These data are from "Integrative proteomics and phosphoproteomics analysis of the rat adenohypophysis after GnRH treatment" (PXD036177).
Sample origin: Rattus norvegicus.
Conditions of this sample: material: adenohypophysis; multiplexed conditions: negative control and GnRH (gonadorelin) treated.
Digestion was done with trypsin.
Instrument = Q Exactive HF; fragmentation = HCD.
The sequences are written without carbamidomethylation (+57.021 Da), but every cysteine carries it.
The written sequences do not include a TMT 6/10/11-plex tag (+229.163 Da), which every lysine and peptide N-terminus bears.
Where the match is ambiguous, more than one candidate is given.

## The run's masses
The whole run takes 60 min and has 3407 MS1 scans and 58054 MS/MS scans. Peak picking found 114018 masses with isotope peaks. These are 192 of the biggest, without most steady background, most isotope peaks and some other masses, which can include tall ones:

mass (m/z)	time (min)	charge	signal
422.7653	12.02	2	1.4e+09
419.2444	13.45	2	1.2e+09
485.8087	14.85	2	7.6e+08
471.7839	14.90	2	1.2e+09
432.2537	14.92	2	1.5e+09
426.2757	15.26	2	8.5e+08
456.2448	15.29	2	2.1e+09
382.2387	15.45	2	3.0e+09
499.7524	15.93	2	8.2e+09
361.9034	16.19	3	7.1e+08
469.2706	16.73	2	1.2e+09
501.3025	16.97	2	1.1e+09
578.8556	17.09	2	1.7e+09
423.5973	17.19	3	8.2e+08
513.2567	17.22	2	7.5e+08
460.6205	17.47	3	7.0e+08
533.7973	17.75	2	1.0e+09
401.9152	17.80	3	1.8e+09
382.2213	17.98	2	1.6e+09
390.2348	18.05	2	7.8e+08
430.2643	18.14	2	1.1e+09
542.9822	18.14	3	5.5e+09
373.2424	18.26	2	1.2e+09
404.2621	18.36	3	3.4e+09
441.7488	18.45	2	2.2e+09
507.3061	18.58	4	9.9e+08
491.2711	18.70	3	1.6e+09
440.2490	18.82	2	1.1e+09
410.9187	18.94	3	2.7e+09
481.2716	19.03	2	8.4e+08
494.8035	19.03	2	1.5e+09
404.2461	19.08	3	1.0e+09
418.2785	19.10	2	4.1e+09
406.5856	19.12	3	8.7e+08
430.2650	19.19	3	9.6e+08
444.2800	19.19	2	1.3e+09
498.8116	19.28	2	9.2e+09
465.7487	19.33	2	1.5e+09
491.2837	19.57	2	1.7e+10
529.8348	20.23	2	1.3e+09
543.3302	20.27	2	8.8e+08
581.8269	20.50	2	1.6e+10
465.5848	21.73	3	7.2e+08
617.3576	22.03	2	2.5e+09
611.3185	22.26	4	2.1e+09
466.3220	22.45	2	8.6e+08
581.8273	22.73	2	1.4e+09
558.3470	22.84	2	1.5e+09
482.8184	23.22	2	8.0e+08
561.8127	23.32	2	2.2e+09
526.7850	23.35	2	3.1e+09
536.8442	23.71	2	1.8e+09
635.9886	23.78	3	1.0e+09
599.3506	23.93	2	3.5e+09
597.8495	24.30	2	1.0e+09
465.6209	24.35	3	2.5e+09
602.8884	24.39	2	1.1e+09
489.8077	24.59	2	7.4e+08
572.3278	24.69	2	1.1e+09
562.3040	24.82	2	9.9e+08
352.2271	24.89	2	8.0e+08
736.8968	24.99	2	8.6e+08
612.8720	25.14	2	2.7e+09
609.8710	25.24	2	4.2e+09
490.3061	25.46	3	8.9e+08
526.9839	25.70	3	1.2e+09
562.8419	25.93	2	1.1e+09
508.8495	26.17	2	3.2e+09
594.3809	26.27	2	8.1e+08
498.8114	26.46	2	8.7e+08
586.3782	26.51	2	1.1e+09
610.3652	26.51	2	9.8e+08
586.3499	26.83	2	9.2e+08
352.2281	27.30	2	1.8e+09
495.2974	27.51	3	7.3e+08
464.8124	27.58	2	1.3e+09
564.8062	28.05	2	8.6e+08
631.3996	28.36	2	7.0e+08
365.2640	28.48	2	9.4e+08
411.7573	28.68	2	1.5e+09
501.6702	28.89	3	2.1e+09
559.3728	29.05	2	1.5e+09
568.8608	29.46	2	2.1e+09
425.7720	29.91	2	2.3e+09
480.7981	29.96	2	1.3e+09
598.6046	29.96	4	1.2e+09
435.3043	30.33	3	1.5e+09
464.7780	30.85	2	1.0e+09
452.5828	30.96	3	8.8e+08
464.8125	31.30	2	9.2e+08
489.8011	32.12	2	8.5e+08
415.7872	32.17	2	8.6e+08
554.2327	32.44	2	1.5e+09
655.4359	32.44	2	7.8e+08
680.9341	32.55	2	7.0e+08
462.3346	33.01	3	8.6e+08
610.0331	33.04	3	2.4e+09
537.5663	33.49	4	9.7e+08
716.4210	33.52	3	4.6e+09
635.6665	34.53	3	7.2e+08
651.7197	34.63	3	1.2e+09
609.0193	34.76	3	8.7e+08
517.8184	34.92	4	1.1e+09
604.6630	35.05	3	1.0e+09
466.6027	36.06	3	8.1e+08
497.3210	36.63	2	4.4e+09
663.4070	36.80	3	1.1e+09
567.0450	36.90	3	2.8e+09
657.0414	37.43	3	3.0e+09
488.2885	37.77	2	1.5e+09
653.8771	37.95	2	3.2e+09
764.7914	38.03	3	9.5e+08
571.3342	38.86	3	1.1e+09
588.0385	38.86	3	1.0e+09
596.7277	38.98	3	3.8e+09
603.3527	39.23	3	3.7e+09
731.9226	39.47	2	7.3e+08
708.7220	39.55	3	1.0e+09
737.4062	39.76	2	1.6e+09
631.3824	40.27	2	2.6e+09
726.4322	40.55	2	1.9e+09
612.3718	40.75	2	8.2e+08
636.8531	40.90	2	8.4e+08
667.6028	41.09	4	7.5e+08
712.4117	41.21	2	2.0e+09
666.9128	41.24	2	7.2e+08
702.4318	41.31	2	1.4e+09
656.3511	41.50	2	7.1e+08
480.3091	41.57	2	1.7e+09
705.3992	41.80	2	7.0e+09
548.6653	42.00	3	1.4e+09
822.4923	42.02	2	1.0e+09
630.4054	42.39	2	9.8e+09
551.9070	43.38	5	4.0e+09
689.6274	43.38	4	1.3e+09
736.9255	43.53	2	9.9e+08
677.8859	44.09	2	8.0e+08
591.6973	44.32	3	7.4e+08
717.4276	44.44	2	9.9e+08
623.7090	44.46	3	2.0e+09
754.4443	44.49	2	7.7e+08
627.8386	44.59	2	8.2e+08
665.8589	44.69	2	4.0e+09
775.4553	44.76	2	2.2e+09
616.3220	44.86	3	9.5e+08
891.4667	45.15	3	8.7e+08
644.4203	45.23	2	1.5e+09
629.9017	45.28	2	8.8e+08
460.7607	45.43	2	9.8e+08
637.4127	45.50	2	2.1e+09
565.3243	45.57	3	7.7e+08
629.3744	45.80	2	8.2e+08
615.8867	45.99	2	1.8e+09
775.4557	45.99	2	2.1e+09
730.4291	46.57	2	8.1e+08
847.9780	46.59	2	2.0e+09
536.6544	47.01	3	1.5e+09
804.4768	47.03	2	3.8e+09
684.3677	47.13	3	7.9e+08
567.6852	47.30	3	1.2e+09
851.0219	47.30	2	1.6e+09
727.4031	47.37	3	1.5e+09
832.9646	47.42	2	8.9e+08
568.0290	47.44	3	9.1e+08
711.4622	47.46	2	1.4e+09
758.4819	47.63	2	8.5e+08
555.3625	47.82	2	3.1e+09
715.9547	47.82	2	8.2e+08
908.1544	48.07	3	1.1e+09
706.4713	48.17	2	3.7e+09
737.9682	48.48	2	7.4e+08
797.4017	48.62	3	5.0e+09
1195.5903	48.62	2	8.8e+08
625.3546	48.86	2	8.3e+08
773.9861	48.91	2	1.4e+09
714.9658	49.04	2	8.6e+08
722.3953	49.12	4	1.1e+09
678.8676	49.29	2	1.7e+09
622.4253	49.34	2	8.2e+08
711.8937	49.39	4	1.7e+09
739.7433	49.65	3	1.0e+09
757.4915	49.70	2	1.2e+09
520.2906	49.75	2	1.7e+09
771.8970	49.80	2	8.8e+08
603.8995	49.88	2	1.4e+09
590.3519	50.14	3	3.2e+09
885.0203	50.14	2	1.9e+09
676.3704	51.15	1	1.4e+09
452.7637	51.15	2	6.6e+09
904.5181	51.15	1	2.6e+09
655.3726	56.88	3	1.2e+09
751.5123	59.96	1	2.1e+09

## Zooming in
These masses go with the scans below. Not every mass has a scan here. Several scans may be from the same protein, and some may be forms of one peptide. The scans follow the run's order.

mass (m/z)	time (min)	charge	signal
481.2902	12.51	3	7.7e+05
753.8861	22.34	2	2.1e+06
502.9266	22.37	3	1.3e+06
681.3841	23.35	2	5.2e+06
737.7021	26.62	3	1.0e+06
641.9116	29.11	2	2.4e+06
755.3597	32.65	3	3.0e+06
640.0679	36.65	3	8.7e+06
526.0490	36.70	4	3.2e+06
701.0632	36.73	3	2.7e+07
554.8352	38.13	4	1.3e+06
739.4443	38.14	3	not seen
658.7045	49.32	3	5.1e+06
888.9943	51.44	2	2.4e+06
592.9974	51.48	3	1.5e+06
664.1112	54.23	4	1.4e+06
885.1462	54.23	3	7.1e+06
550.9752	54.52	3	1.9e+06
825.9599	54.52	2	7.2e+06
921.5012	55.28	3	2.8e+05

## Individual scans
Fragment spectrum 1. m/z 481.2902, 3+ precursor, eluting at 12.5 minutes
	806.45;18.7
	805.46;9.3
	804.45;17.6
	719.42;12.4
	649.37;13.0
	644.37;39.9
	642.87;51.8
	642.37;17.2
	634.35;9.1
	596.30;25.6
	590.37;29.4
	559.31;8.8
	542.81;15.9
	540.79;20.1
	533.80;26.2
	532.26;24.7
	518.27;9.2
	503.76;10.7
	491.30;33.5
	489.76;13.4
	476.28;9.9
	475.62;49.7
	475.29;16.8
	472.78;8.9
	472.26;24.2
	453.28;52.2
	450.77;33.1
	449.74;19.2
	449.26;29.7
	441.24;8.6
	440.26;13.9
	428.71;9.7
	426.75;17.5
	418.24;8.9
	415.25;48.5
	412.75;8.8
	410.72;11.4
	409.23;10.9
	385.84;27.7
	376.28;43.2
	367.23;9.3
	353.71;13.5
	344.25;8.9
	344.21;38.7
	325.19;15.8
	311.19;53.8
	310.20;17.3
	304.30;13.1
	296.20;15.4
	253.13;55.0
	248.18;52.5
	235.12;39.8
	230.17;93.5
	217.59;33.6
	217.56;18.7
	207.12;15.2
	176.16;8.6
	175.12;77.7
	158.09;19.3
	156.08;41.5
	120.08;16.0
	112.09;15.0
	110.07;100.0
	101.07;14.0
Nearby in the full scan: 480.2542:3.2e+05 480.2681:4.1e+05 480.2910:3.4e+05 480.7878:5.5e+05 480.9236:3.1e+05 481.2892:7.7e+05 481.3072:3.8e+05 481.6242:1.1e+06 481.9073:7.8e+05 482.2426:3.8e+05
Explained peaks: y1 +K 376.28, y2 +D 491.30, y3 +V 590.37, y4 +E 719.42, y5 +S 806.45, y6++ +H 472.26, b5++ 426.75, b6++ +V 476.28, b7++ +D 533.80, b3-NH3++ 310.20, b5-NH3++ 418.24, precursor-H2O+++ 475.29, precursor-NH3+++ 475.62, imm H 110.07, imm R-NH3 112.09, intact tag 230.17
Proposed peptides:
  RLHSEVDK (very strong, 99%)

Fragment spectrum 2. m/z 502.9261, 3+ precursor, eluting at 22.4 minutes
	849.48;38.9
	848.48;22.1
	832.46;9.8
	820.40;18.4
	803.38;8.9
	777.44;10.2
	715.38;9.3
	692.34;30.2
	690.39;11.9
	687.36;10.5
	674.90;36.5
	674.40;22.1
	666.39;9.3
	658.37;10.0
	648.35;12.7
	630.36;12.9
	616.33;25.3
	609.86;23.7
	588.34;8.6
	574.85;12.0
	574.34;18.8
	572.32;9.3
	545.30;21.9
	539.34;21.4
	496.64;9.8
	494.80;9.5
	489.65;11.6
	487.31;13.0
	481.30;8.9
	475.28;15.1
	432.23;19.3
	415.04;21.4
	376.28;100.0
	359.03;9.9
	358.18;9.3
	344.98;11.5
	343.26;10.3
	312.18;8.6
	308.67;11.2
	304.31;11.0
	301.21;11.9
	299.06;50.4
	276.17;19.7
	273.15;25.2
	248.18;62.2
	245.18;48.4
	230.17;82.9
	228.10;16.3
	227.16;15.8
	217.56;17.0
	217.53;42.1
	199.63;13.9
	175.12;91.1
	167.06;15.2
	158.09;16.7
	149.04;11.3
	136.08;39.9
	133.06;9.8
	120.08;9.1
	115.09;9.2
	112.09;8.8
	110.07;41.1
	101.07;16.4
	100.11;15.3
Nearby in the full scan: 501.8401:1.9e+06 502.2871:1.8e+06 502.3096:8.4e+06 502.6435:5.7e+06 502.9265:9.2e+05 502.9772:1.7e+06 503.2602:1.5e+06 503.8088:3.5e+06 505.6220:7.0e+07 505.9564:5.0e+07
Explained peaks: y1 +R 175.12, y2 +T 276.17, y6 692.34, y7 +Q 820.40, b1 +A 301.21, b3 +PM[+15.9949] 545.30, b4 +A 616.33, b5 +A 687.36, y1-NH3 158.09, y7-NH3 803.38, b3-CH4SO 481.30, a4 588.34, imm Q 101.07, imm R-NH3 112.09, intact tag 230.17
Proposed peptides:
  APM[+15.9949]AAQGMVETR (very strong, 99%)

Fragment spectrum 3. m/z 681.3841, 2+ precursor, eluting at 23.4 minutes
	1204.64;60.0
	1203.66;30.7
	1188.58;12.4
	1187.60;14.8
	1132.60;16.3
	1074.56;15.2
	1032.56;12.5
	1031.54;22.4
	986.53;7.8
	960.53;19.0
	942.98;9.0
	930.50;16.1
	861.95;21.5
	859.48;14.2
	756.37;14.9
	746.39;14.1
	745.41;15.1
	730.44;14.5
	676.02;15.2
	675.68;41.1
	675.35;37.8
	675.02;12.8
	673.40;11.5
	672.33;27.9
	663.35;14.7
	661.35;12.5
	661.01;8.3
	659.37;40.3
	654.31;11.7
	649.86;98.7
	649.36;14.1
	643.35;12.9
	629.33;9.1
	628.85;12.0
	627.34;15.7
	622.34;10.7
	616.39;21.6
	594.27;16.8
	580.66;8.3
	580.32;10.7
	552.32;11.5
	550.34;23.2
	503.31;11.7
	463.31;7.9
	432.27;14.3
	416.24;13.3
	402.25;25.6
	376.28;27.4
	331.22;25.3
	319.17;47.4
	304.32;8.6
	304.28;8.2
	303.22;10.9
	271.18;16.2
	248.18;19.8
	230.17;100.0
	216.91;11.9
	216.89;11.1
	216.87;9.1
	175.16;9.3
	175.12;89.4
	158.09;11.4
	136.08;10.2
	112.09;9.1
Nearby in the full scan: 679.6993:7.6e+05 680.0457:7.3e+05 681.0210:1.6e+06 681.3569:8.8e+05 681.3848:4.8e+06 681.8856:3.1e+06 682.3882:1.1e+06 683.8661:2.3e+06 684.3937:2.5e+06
Explained peaks: y1 +R 175.12, y3 +NI 402.25, y6 +NTE 746.39, y7 +I 859.48, y8 +A 930.50, y9 +T 1031.54, b1 +T 331.22, b2 +T 432.27, b3 +A 503.31, b4 +I 616.39, b5 +N 730.44, b7 +TE 960.53, b8 +N 1074.56, y1-NH3 158.09, y2-NH3 271.18, a1 303.22, imm R-NH3 112.09, intact tag 230.17
Proposed peptides:
  TTAINTENIR (very strong, 99%)

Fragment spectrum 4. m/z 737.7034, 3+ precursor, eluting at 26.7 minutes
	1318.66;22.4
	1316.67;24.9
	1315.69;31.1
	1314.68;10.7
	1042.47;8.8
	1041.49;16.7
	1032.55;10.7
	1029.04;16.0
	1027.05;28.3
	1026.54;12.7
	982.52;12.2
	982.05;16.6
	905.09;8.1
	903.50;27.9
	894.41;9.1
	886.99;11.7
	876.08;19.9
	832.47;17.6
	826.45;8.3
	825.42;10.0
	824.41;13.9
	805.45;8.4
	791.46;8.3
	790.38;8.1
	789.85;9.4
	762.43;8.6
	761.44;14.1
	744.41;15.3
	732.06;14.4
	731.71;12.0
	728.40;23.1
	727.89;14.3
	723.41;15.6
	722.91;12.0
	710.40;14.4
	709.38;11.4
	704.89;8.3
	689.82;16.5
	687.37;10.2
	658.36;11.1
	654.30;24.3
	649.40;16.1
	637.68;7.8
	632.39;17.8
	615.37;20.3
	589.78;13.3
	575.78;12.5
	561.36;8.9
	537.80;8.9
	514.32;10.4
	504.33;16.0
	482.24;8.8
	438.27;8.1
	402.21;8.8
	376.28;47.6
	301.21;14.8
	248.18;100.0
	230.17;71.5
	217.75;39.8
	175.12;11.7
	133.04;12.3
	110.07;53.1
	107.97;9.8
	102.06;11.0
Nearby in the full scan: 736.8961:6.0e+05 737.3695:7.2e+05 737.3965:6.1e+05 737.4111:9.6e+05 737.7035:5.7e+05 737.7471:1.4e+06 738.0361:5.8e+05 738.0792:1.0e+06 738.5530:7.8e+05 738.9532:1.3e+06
Explained peaks: y1 +K 376.28, y2 +Q 504.33, y3 +Q 632.39, y4 +E 761.44, y5 +A 832.47, y6 +A 903.50, y7 +E 1032.55, y9 +FH 1316.67, b5 894.41, b6 +F 1041.49, b7++ +H 589.78, b8++ +E 654.30, b9++ +A 689.82, b11++ +AE 789.85, y3-NH3 615.37, y4-NH3 744.41, imm E 102.06, imm H 110.07, imm C(cam) 133.04, intact tag 230.17
Proposed peptides:
  HGYFCFHEAAEQQK with an M+1 precursor (very strong, 99%)

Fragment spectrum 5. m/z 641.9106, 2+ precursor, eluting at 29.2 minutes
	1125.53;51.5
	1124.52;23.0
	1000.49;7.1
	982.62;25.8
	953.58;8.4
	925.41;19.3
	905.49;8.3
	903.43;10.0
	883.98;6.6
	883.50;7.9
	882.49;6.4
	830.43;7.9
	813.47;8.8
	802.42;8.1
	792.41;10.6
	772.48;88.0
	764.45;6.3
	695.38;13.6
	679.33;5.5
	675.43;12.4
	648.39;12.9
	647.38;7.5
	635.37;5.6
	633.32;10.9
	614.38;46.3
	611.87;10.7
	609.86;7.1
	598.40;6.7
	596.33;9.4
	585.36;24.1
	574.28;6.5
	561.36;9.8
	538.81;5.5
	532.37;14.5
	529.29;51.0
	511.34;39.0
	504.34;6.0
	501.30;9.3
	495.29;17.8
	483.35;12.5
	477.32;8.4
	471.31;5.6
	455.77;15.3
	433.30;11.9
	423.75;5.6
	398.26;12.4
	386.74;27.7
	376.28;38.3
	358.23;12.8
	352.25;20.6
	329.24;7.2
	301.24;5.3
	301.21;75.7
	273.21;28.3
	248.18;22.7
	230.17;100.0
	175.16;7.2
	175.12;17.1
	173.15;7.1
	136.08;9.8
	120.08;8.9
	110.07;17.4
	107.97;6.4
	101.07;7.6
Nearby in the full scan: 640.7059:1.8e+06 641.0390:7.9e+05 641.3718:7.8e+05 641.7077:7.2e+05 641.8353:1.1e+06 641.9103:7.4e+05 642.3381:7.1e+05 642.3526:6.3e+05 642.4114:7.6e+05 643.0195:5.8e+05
Explained peaks: y1 +K 376.28, y4 +PTT 675.43, y5 +P 772.48, y5++ 386.74, y7 +PI 982.62, b1 +A 301.21, b2 +P 398.26, b3 +I 511.34, a1 273.21, a3 483.35, intact tag 230.17
Proposed peptides:
  APIPPTTK (very strong, 99%)
Probable second peptide in the scan: M[+15.9949]SQSIIVSGESGAGK (3+, m/z 642.35): y2 433.30, y3 504.34, y4 561.36, y5 648.39, b4 679.33, b5 792.41

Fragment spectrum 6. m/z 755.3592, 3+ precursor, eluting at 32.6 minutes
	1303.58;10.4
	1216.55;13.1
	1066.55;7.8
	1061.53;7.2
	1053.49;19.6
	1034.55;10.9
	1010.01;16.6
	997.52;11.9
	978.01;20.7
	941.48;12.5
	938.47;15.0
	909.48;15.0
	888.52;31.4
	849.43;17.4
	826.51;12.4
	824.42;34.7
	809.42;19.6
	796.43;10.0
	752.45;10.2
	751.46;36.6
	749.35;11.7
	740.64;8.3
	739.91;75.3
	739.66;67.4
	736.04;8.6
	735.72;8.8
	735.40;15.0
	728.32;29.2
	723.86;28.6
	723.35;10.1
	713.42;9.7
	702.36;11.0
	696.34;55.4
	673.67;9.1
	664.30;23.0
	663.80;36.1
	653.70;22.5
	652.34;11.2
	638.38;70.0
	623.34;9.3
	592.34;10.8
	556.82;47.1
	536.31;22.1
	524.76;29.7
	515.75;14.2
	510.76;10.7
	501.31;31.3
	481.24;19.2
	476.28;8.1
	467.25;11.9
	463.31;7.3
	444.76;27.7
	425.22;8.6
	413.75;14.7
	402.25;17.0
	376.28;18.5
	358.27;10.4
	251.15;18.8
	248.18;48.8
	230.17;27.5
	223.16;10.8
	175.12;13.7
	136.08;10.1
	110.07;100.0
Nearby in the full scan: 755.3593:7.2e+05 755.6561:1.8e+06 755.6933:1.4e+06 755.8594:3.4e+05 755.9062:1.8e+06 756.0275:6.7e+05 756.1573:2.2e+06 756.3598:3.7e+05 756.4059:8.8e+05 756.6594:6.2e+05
Explained peaks: y1 +K 376.28, y2 +C 536.31, y3 +C 696.34, y4 +I 809.42, y5 +E 938.47, y6 +D 1053.49, y7 +Y 1216.55, y8 +S 1303.58, b5 824.42, b6++ +H 481.24, b7++ +S 524.76, b9++ +YD 663.80, b10++ +E 728.32, y1-H2O 358.27, b7-H2O++ 515.75, a5 796.43, precursor-H2O+++ 749.35, imm H 110.07, imm Y 136.08, intact tag 230.17
Proposed peptides:
  LYTGCHSYDEICCK (very strong, 99%)

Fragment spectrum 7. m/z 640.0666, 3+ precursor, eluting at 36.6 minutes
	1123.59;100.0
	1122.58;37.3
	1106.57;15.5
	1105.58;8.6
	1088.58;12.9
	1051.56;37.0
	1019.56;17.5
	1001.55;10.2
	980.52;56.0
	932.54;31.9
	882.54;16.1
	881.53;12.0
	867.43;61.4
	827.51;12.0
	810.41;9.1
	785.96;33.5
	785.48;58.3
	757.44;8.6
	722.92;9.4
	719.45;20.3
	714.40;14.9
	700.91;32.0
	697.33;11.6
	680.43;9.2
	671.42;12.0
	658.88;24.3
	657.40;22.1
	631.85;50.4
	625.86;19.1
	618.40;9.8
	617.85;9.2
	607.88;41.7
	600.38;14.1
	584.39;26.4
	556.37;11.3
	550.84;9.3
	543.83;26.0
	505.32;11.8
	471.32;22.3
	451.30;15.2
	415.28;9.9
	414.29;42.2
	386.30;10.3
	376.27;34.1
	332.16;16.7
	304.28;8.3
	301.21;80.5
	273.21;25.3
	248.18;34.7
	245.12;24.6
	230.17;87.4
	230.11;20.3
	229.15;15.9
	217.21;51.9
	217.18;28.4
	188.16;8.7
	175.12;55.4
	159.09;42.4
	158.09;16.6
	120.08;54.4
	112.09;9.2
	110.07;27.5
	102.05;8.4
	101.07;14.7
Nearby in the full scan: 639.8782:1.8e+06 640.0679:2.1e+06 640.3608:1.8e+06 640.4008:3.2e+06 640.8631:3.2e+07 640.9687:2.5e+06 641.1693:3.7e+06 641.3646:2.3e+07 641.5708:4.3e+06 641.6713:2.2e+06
Explained peaks: y1 +K 376.27, y2 +E 505.32, y3 +L 618.40, y4 +T 719.45, b3++ +KIE 415.28, b5++ +EQ 543.83, b6++ +I 600.38, imm Q 101.07, imm E 102.05, intact tag 230.17
Proposed peptides:
  KIEEQITLEK (moderate, 70%)
  KIEEQLTLEK (very weak, 15%)
Leucine and isoleucine cannot be told apart here.
Probable second peptide in the scan: ALGLSNFSSR (2+, m/z 640.86): y1 175.12, b2 414.29, b4 584.39, b5 671.42, y6 697.33, b6 785.48, y7 810.41, y8 867.43, b7 932.54, y9 980.52

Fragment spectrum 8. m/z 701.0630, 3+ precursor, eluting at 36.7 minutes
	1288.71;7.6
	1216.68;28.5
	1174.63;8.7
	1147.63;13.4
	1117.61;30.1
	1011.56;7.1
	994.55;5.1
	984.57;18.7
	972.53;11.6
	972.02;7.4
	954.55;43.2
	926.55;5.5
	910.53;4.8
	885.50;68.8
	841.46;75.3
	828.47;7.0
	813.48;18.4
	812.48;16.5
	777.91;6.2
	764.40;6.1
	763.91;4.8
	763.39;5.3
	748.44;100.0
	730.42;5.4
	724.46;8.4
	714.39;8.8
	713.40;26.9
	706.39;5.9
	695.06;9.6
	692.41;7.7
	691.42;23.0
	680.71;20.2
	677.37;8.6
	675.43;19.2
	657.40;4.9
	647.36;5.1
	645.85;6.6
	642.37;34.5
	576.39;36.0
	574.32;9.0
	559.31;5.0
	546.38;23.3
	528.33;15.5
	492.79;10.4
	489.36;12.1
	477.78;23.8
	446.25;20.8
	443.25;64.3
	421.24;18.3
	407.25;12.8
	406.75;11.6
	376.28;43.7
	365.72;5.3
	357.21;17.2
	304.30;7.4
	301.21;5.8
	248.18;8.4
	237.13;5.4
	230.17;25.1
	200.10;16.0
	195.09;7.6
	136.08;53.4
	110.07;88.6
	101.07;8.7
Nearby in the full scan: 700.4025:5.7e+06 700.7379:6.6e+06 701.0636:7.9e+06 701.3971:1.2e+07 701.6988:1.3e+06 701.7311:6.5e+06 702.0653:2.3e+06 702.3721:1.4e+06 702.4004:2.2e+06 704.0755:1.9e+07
Explained peaks: y1 +K 376.28, y2 +L 489.36, y3 +S 576.39, y4 +D 691.42, y5 +G 748.44, y6 +H 885.50, y6++ 443.25, y7 +V 984.57, y7++ 492.79, y8 +Y 1147.63, y8++ 574.32, y13++ 828.47, b2 +SE 446.25, b4 +PV 642.37, b5 +A 713.40, b6 +Q 841.46, b7 +I 954.55, b8 +Y 1117.61, b9 +V 1216.68, b10++ +H 677.37, b12++ +GD 763.39, y5-H2O++ 365.72, a7 926.55, precursor-H2O+++ 695.06, internal-HG 195.09, internal-AQ 200.10, internal-VH 237.13, imm Q 101.07, imm H 110.07, imm Y 136.08, intact tag 230.17
Proposed peptides:
  SEPVAQIYVHGDSLK (very strong, 99%)
Probable second peptide in the scan: AVQPVGETYIHEGLK (3+, m/z 700.40): b3 528.33, y3 546.38, y4 675.43, b5 724.46, y5 812.48, b8 1011.56, b9 1174.63

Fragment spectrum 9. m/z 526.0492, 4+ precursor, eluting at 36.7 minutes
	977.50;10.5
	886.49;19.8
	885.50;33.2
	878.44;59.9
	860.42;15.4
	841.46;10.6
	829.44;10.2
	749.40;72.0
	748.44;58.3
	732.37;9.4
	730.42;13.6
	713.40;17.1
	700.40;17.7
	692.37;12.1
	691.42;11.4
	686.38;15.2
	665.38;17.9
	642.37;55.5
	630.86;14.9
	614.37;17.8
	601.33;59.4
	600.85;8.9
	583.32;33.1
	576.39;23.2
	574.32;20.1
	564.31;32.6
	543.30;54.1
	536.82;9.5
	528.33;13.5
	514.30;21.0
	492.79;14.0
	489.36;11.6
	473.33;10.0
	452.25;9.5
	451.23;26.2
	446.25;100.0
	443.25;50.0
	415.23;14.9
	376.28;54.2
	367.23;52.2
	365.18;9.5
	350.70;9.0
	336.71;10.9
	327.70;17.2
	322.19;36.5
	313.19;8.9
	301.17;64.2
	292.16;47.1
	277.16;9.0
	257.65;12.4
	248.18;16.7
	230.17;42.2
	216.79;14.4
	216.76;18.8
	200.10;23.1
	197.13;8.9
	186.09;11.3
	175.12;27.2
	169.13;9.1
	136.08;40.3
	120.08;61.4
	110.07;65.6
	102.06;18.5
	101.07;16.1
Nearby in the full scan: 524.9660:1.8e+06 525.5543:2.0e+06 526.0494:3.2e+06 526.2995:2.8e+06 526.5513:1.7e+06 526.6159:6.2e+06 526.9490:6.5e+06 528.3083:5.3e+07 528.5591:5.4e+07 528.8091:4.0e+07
Same neutral mass as scan 8, in a different charge state and at about the same time. Shared peaks include scan 8's y2, y3, y4, y5, y6, y6++, y7++ and y8++.
Explained peaks: y1 +K 376.28, y2 +L 489.36, y3 +S 576.39, y4 +D 691.42, y5 +G 748.44, y6 +H 885.50, y6++ 443.25, y7++ +V 492.79, y8++ +Y 574.32, y9++ +I 630.86, b2 +SE 446.25, b3 +P 543.30, b4 +V 642.37, b5 +A 713.40, b6 +Q 841.46, y10-NH3++ 686.38, a4 614.37, internal-AQI 313.19, imm Q 101.07, imm E 102.06, imm H 110.07, imm Y 136.08, intact tag 230.17
Proposed peptides:
  SEPVAQIYVHGDSLK (very strong, 99%)
Probable second peptide in the scan: HFSVEGQLEFR (3+, m/z 526.61): y1 175.12, y2 322.19, y3 451.23, b2 514.30, y4 564.31, b3 601.33, y5 692.37, b4 700.40, y6 749.40, b5 829.44, y7 878.44, y8 977.50

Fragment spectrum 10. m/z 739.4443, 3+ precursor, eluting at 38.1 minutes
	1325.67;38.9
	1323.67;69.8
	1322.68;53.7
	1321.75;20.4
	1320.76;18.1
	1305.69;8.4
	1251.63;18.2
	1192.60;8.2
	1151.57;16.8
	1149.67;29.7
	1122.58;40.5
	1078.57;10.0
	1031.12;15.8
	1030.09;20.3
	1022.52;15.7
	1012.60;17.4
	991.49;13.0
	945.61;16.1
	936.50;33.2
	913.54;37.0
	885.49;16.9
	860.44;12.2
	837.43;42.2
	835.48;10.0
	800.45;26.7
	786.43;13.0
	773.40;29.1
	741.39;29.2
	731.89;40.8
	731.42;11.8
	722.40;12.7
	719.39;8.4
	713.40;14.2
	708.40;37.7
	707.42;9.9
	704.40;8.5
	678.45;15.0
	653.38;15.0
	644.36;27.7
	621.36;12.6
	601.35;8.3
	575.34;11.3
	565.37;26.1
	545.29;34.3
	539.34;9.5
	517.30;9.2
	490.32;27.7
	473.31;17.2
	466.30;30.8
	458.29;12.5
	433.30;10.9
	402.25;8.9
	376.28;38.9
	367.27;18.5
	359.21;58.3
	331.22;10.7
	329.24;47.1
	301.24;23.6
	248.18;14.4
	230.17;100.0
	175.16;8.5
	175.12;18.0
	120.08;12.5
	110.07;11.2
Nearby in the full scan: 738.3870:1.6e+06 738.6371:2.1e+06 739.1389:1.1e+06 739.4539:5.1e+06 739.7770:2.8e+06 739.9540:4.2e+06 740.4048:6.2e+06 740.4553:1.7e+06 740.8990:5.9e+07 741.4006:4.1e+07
Explained peaks: y1 +K 376.28, y2++ +K 367.27, y4 +PD 945.61, y4++ 473.31, b1 +E 359.21, b6 885.49, a1 331.22, intact tag 230.17
Proposed peptides:
  ELEANVLTTAPDKK (strong, 90%)
Probable second peptide in the scan: VHVIFNYK (2+, m/z 739.45): b2 466.30, b3 565.37, y3 653.38, b4 678.45, y4 800.45, y5 913.54, y6 1012.60, y7 1149.67

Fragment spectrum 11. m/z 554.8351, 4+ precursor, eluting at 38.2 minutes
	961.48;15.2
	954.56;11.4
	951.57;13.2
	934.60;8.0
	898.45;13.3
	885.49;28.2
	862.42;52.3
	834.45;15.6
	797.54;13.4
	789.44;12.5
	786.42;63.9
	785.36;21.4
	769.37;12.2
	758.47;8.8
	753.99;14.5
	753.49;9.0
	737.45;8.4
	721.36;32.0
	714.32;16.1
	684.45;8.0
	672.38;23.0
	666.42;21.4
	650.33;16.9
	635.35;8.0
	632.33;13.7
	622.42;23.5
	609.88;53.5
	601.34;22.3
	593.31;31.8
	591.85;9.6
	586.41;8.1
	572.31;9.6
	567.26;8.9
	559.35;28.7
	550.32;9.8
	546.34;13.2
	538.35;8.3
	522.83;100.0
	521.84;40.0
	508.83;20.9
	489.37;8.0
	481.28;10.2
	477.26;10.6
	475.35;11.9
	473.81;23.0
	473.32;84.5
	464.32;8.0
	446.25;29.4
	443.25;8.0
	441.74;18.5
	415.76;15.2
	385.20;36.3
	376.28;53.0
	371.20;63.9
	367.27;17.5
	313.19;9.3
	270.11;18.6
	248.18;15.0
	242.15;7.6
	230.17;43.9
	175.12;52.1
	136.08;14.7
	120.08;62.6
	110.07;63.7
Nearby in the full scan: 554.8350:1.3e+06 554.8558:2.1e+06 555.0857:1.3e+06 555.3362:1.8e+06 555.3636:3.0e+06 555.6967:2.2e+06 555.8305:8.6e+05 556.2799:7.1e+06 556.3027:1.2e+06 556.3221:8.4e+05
The same neutral mass as scan 10, in a different charge state and at about the same time. Shared peaks include that scan's b6, y1 and y2++.
Explained peaks: y1 +K 376.28, y2++ +K 367.27, y5++ +APD 508.83, y6++ +T 559.35, y7++ +T 609.88, y8++ +L 666.42, b3 +ELE 601.34, b4 +A 672.38, b5 +N 786.42, b6 +V 885.49, intact tag 230.17
Proposed peptides:
  ELEANVLTTAPDKK (very strong, 99%)

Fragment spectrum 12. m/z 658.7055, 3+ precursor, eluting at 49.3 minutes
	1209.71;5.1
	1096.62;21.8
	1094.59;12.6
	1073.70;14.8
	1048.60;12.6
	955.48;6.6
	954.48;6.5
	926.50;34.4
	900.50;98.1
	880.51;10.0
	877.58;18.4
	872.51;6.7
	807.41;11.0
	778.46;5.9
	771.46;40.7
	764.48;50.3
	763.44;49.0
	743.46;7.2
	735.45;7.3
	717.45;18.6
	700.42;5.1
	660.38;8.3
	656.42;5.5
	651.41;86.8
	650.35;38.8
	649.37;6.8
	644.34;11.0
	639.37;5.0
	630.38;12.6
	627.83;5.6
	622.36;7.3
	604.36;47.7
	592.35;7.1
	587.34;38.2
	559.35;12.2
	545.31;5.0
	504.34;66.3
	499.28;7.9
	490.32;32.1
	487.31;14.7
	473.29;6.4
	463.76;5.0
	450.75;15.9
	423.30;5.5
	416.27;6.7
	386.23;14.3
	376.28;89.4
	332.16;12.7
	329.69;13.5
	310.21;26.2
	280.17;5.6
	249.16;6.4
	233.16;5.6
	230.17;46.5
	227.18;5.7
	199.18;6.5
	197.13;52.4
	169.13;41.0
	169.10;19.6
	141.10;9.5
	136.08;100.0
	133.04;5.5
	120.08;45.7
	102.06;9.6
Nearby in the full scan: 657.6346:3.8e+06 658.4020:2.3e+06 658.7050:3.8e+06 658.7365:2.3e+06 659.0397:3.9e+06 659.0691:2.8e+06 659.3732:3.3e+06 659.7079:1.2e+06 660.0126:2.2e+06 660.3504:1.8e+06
Explained peaks: y1 +K 376.28, y3 +NN 604.36, y4 +L 717.45, y5 +Y 880.51, y7 +PA 1048.60, b2 +FI 490.32, b3 +C 650.35, b4 +I 763.44, b5 +Y 926.50, b7 +PA 1094.59, y2-NH3 473.29, y3-NH3 587.34, y4-NH3 700.42, a3 622.36, a4 735.45, internal-YPA 332.16, imm F 120.08, imm C(cam) 133.04, imm Y 136.08, intact tag 230.17
Proposed peptides:
  FICIYPAYLNNK (very strong, 99%)

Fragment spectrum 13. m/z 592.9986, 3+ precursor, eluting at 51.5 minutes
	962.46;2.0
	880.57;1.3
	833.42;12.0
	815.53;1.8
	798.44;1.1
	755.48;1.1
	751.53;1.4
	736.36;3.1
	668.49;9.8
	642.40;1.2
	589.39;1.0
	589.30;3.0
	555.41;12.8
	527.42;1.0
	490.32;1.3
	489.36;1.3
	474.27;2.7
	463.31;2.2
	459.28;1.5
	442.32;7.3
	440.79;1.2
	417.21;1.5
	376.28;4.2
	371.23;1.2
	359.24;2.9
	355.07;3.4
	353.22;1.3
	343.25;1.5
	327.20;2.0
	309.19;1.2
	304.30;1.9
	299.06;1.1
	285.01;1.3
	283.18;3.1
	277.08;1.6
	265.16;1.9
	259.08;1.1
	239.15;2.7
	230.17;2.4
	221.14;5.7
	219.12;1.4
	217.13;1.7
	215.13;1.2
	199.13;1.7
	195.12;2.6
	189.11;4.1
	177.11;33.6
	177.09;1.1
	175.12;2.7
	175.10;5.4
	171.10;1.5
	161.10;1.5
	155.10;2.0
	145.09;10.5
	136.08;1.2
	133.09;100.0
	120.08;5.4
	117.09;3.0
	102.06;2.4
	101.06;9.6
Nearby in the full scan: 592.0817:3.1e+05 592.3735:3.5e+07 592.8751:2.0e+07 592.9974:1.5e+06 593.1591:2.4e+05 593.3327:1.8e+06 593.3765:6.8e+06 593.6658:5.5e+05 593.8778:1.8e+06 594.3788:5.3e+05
Explained peaks: y1 +R 175.12, y3 +AL 359.24, y4 +D 474.27, y5 +D 589.30, y7 +PF 833.42, y7++ 417.21, y8 +E 962.46, b1 +L 343.25, b2 +V 442.32, b3 +I 555.41, b4 +L 668.49, b5 +M[+15.9949] 815.53, b5-CH4SO 751.53, b6-CH4SO 880.57, a3 527.42, imm E 102.06, imm F 120.08, intact tag 230.17
Proposed peptides:
  LVILM[+15.9949]EPFDDALR (very strong, 99%)

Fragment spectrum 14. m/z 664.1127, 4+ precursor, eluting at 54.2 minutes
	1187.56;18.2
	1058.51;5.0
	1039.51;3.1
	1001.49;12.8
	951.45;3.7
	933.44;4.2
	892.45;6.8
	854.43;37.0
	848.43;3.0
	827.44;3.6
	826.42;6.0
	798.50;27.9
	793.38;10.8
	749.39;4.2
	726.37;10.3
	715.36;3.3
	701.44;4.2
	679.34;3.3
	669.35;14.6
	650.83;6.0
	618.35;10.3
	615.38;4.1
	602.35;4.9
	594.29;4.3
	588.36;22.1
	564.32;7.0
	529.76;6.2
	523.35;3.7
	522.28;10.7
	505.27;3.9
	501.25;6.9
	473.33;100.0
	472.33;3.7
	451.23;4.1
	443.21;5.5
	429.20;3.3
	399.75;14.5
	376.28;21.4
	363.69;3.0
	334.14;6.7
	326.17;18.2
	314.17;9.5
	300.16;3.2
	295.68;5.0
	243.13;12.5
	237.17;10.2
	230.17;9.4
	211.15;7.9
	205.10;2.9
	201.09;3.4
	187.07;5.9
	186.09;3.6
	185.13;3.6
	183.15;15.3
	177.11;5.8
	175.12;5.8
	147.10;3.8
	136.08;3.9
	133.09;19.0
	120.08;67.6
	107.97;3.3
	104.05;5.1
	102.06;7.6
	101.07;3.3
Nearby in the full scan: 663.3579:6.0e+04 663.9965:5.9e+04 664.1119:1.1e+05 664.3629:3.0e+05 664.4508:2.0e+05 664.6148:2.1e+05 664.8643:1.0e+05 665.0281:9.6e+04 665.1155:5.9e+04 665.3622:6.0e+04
Explained peaks: y1 +K 376.28, y2 +P 473.33, y2++ 237.17, y3 +D 588.36, y4 +I 701.44, y5 +P 798.50, y5++ 399.75, b2 +EY 522.28, b3 +F 669.35, b4 +G 726.37, b5 +Q 854.43, b6 +F 1001.49, b7 +G 1058.51, b8 +E 1187.56, internal-LP-CO 183.15, internal-AI 185.13, internal-GQ 186.09, internal-GE 187.07, internal-EA 201.09, internal-FG 205.10, internal-LP 211.15, internal-EI 243.13, internal-GEI 300.16, internal-IEA 314.17, internal-PID 326.17, internal-FGE 334.14, internal-GEIE 429.20, internal-EIEA 443.21, imm Q 101.07, imm E 102.06, imm F 120.08, imm Y 136.08, intact tag 230.17
Proposed peptides:
  EYFGQFGEIEAIELPIDPK (very strong, 99%)

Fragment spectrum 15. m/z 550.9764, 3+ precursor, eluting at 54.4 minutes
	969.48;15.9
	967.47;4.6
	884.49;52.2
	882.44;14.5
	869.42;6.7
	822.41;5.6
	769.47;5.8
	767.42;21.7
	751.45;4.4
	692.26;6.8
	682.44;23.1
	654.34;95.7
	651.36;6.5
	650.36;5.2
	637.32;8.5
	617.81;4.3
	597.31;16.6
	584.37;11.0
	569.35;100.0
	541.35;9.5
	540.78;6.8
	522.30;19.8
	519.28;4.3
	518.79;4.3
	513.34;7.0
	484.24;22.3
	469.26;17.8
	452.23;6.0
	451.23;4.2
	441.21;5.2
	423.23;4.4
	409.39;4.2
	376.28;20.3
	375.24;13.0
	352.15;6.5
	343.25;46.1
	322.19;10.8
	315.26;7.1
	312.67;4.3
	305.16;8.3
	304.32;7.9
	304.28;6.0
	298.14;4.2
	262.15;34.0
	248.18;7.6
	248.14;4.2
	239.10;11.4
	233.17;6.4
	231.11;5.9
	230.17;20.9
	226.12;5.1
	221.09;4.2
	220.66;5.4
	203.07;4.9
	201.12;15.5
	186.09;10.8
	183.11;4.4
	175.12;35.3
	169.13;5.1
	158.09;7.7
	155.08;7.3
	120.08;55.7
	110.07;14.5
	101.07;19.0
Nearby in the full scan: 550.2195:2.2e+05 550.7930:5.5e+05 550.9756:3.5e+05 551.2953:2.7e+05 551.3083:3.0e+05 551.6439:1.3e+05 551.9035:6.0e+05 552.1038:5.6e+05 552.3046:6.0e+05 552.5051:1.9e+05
Explained peaks: y1 +R 175.12, y2 +F 322.19, y3 +F 469.26, y4 +Q 597.31, y5 +G 654.34, y6 +L 767.42, y7 +D 882.44, y8 +S 969.48, b1 +L 343.25, b3 +PE 569.35, b4 +L 682.44, b5 +S 769.47, b6 +D 884.49, y1-NH3 158.09, y2-NH3 305.16, y3-NH3 452.23, b5-H2O 751.45, a1 315.26, a3 541.35, internal-LS-H2O 183.11, internal-GQ 186.09, internal-LS 201.12, internal-SD 203.07, imm Q 101.07, imm F 120.08, intact tag 230.17
Proposed peptides:
  LPELSDLGQFFR (very strong, 99%)

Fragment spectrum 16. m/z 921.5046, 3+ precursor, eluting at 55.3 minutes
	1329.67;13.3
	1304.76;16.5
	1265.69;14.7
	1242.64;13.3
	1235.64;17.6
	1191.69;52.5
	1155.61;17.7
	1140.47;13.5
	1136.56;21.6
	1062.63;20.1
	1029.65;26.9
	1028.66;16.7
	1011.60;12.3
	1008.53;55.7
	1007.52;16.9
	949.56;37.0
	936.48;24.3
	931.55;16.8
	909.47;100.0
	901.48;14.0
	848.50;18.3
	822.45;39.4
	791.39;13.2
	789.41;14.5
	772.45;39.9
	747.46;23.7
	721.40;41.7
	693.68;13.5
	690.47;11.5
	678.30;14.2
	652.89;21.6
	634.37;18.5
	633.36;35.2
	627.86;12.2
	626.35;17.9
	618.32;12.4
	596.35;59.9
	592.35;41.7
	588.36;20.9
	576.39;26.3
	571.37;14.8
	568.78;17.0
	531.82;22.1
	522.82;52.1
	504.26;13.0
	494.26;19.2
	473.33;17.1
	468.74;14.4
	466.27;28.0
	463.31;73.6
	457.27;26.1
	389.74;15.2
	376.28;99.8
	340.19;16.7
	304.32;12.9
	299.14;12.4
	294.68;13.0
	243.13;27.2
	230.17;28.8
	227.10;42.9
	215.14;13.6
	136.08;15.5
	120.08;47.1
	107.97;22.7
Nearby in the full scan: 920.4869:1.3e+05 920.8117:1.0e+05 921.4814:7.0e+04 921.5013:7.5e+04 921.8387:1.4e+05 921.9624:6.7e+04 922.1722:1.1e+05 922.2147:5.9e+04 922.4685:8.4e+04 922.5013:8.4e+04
Explained peaks: y1 +K 376.28, y2 +S 463.31, y3 +E 592.35, y4 +E 721.40, y5 +T 822.45, y6 +S 909.47, y7 +V 1008.53, y8 +F 1155.61, y9 +S 1242.64, y10 +S 1329.67, b4 634.37, b5 +L 747.46, b6 +T 848.50, b7 +T 949.56, b8 +L 1062.63, b9 +E 1191.69, b10 +L 1304.76, b7-H2O 931.55, internal-LT 215.14, internal-LE 243.13, imm F 120.08, imm Y 136.08, intact tag 230.17
Proposed peptides:
  LAGYLTTLELESSFVSTEESK (strong, 90%)

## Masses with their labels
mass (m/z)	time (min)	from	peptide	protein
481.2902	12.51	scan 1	RLHSEVDK	Inppl1
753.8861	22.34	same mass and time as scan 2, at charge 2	APM[+15.9949]AAQGMVETR	Gna13
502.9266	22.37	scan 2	APM[+15.9949]AAQGMVETR	Gna13
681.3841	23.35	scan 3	TTAINTENIR	Gna13
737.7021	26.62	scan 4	HGYFCFHEAAEQQK with an M+1 precursor	Niban1
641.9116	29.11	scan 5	APIPPTTK	Inppl1
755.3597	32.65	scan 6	LYTGCHSYDEICCK	Nprl2
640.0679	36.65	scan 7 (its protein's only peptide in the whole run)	KIEEQITLEK (I or L uncertain)	Serpinb1a (rests on one peptide)
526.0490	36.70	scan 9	SEPVAQIYVHGDSLK	Acsl6
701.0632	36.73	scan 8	SEPVAQIYVHGDSLK	Acsl6
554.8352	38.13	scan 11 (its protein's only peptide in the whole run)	ELEANVLTTAPDKK	Smc4 (rests on one peptide)
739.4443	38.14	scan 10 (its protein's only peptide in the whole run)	ELEANVLTTAPDKK	Smc4 (rests on one peptide)
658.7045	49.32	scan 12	FICIYPAYLNNK	Srp19
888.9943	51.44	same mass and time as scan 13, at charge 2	LVILM[+15.9949]EPFDDALR	Acsl6
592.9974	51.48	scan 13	LVILM[+15.9949]EPFDDALR	Acsl6
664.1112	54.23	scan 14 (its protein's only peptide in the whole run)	EYFGQFGEIEAIELPIDPK	Hnrnpab (rests on one peptide)
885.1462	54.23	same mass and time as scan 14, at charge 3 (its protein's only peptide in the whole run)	EYFGQFGEIEAIELPIDPK	Hnrnpab (rests on one peptide)
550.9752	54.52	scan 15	LPELSDLGQFFR	Acsl6
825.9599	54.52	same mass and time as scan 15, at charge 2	LPELSDLGQFFR	Acsl6
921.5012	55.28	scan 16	LAGYLTTLELESSFVSTEESK	Nprl2

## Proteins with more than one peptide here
- Scans 1 and 5: 2 peptides of Phosphatidylinositol 3,4,5-trisphosphate 5-phosphatase 2 (Inppl1, Q9WVR3). These scans cover residues 217-224 and 1008-1015 of its 1257 residues.
- Scans 2 and 3: 2 peptides of Guanine nucleotide-binding protein subunit alpha-13 (Gna13, Q6Q7Y5). These scans cover residues 129-140 and 347-356 of its 377 residues.
- Scans 6 and 16: 2 peptides of NPR2-like, GATOR1 complex subunit (Nprl2, A0A8I5Y165). These scans cover residues 105-125 and 368-381 of its 404 residues.
- Scans 8, 9, 13 and 15: 3 peptides of Long-chain-fatty-acid--CoA ligase 6 (Acsl6, P33124). These scans cover residues 12-23, 223-235 and 580-594 of its 697 residues.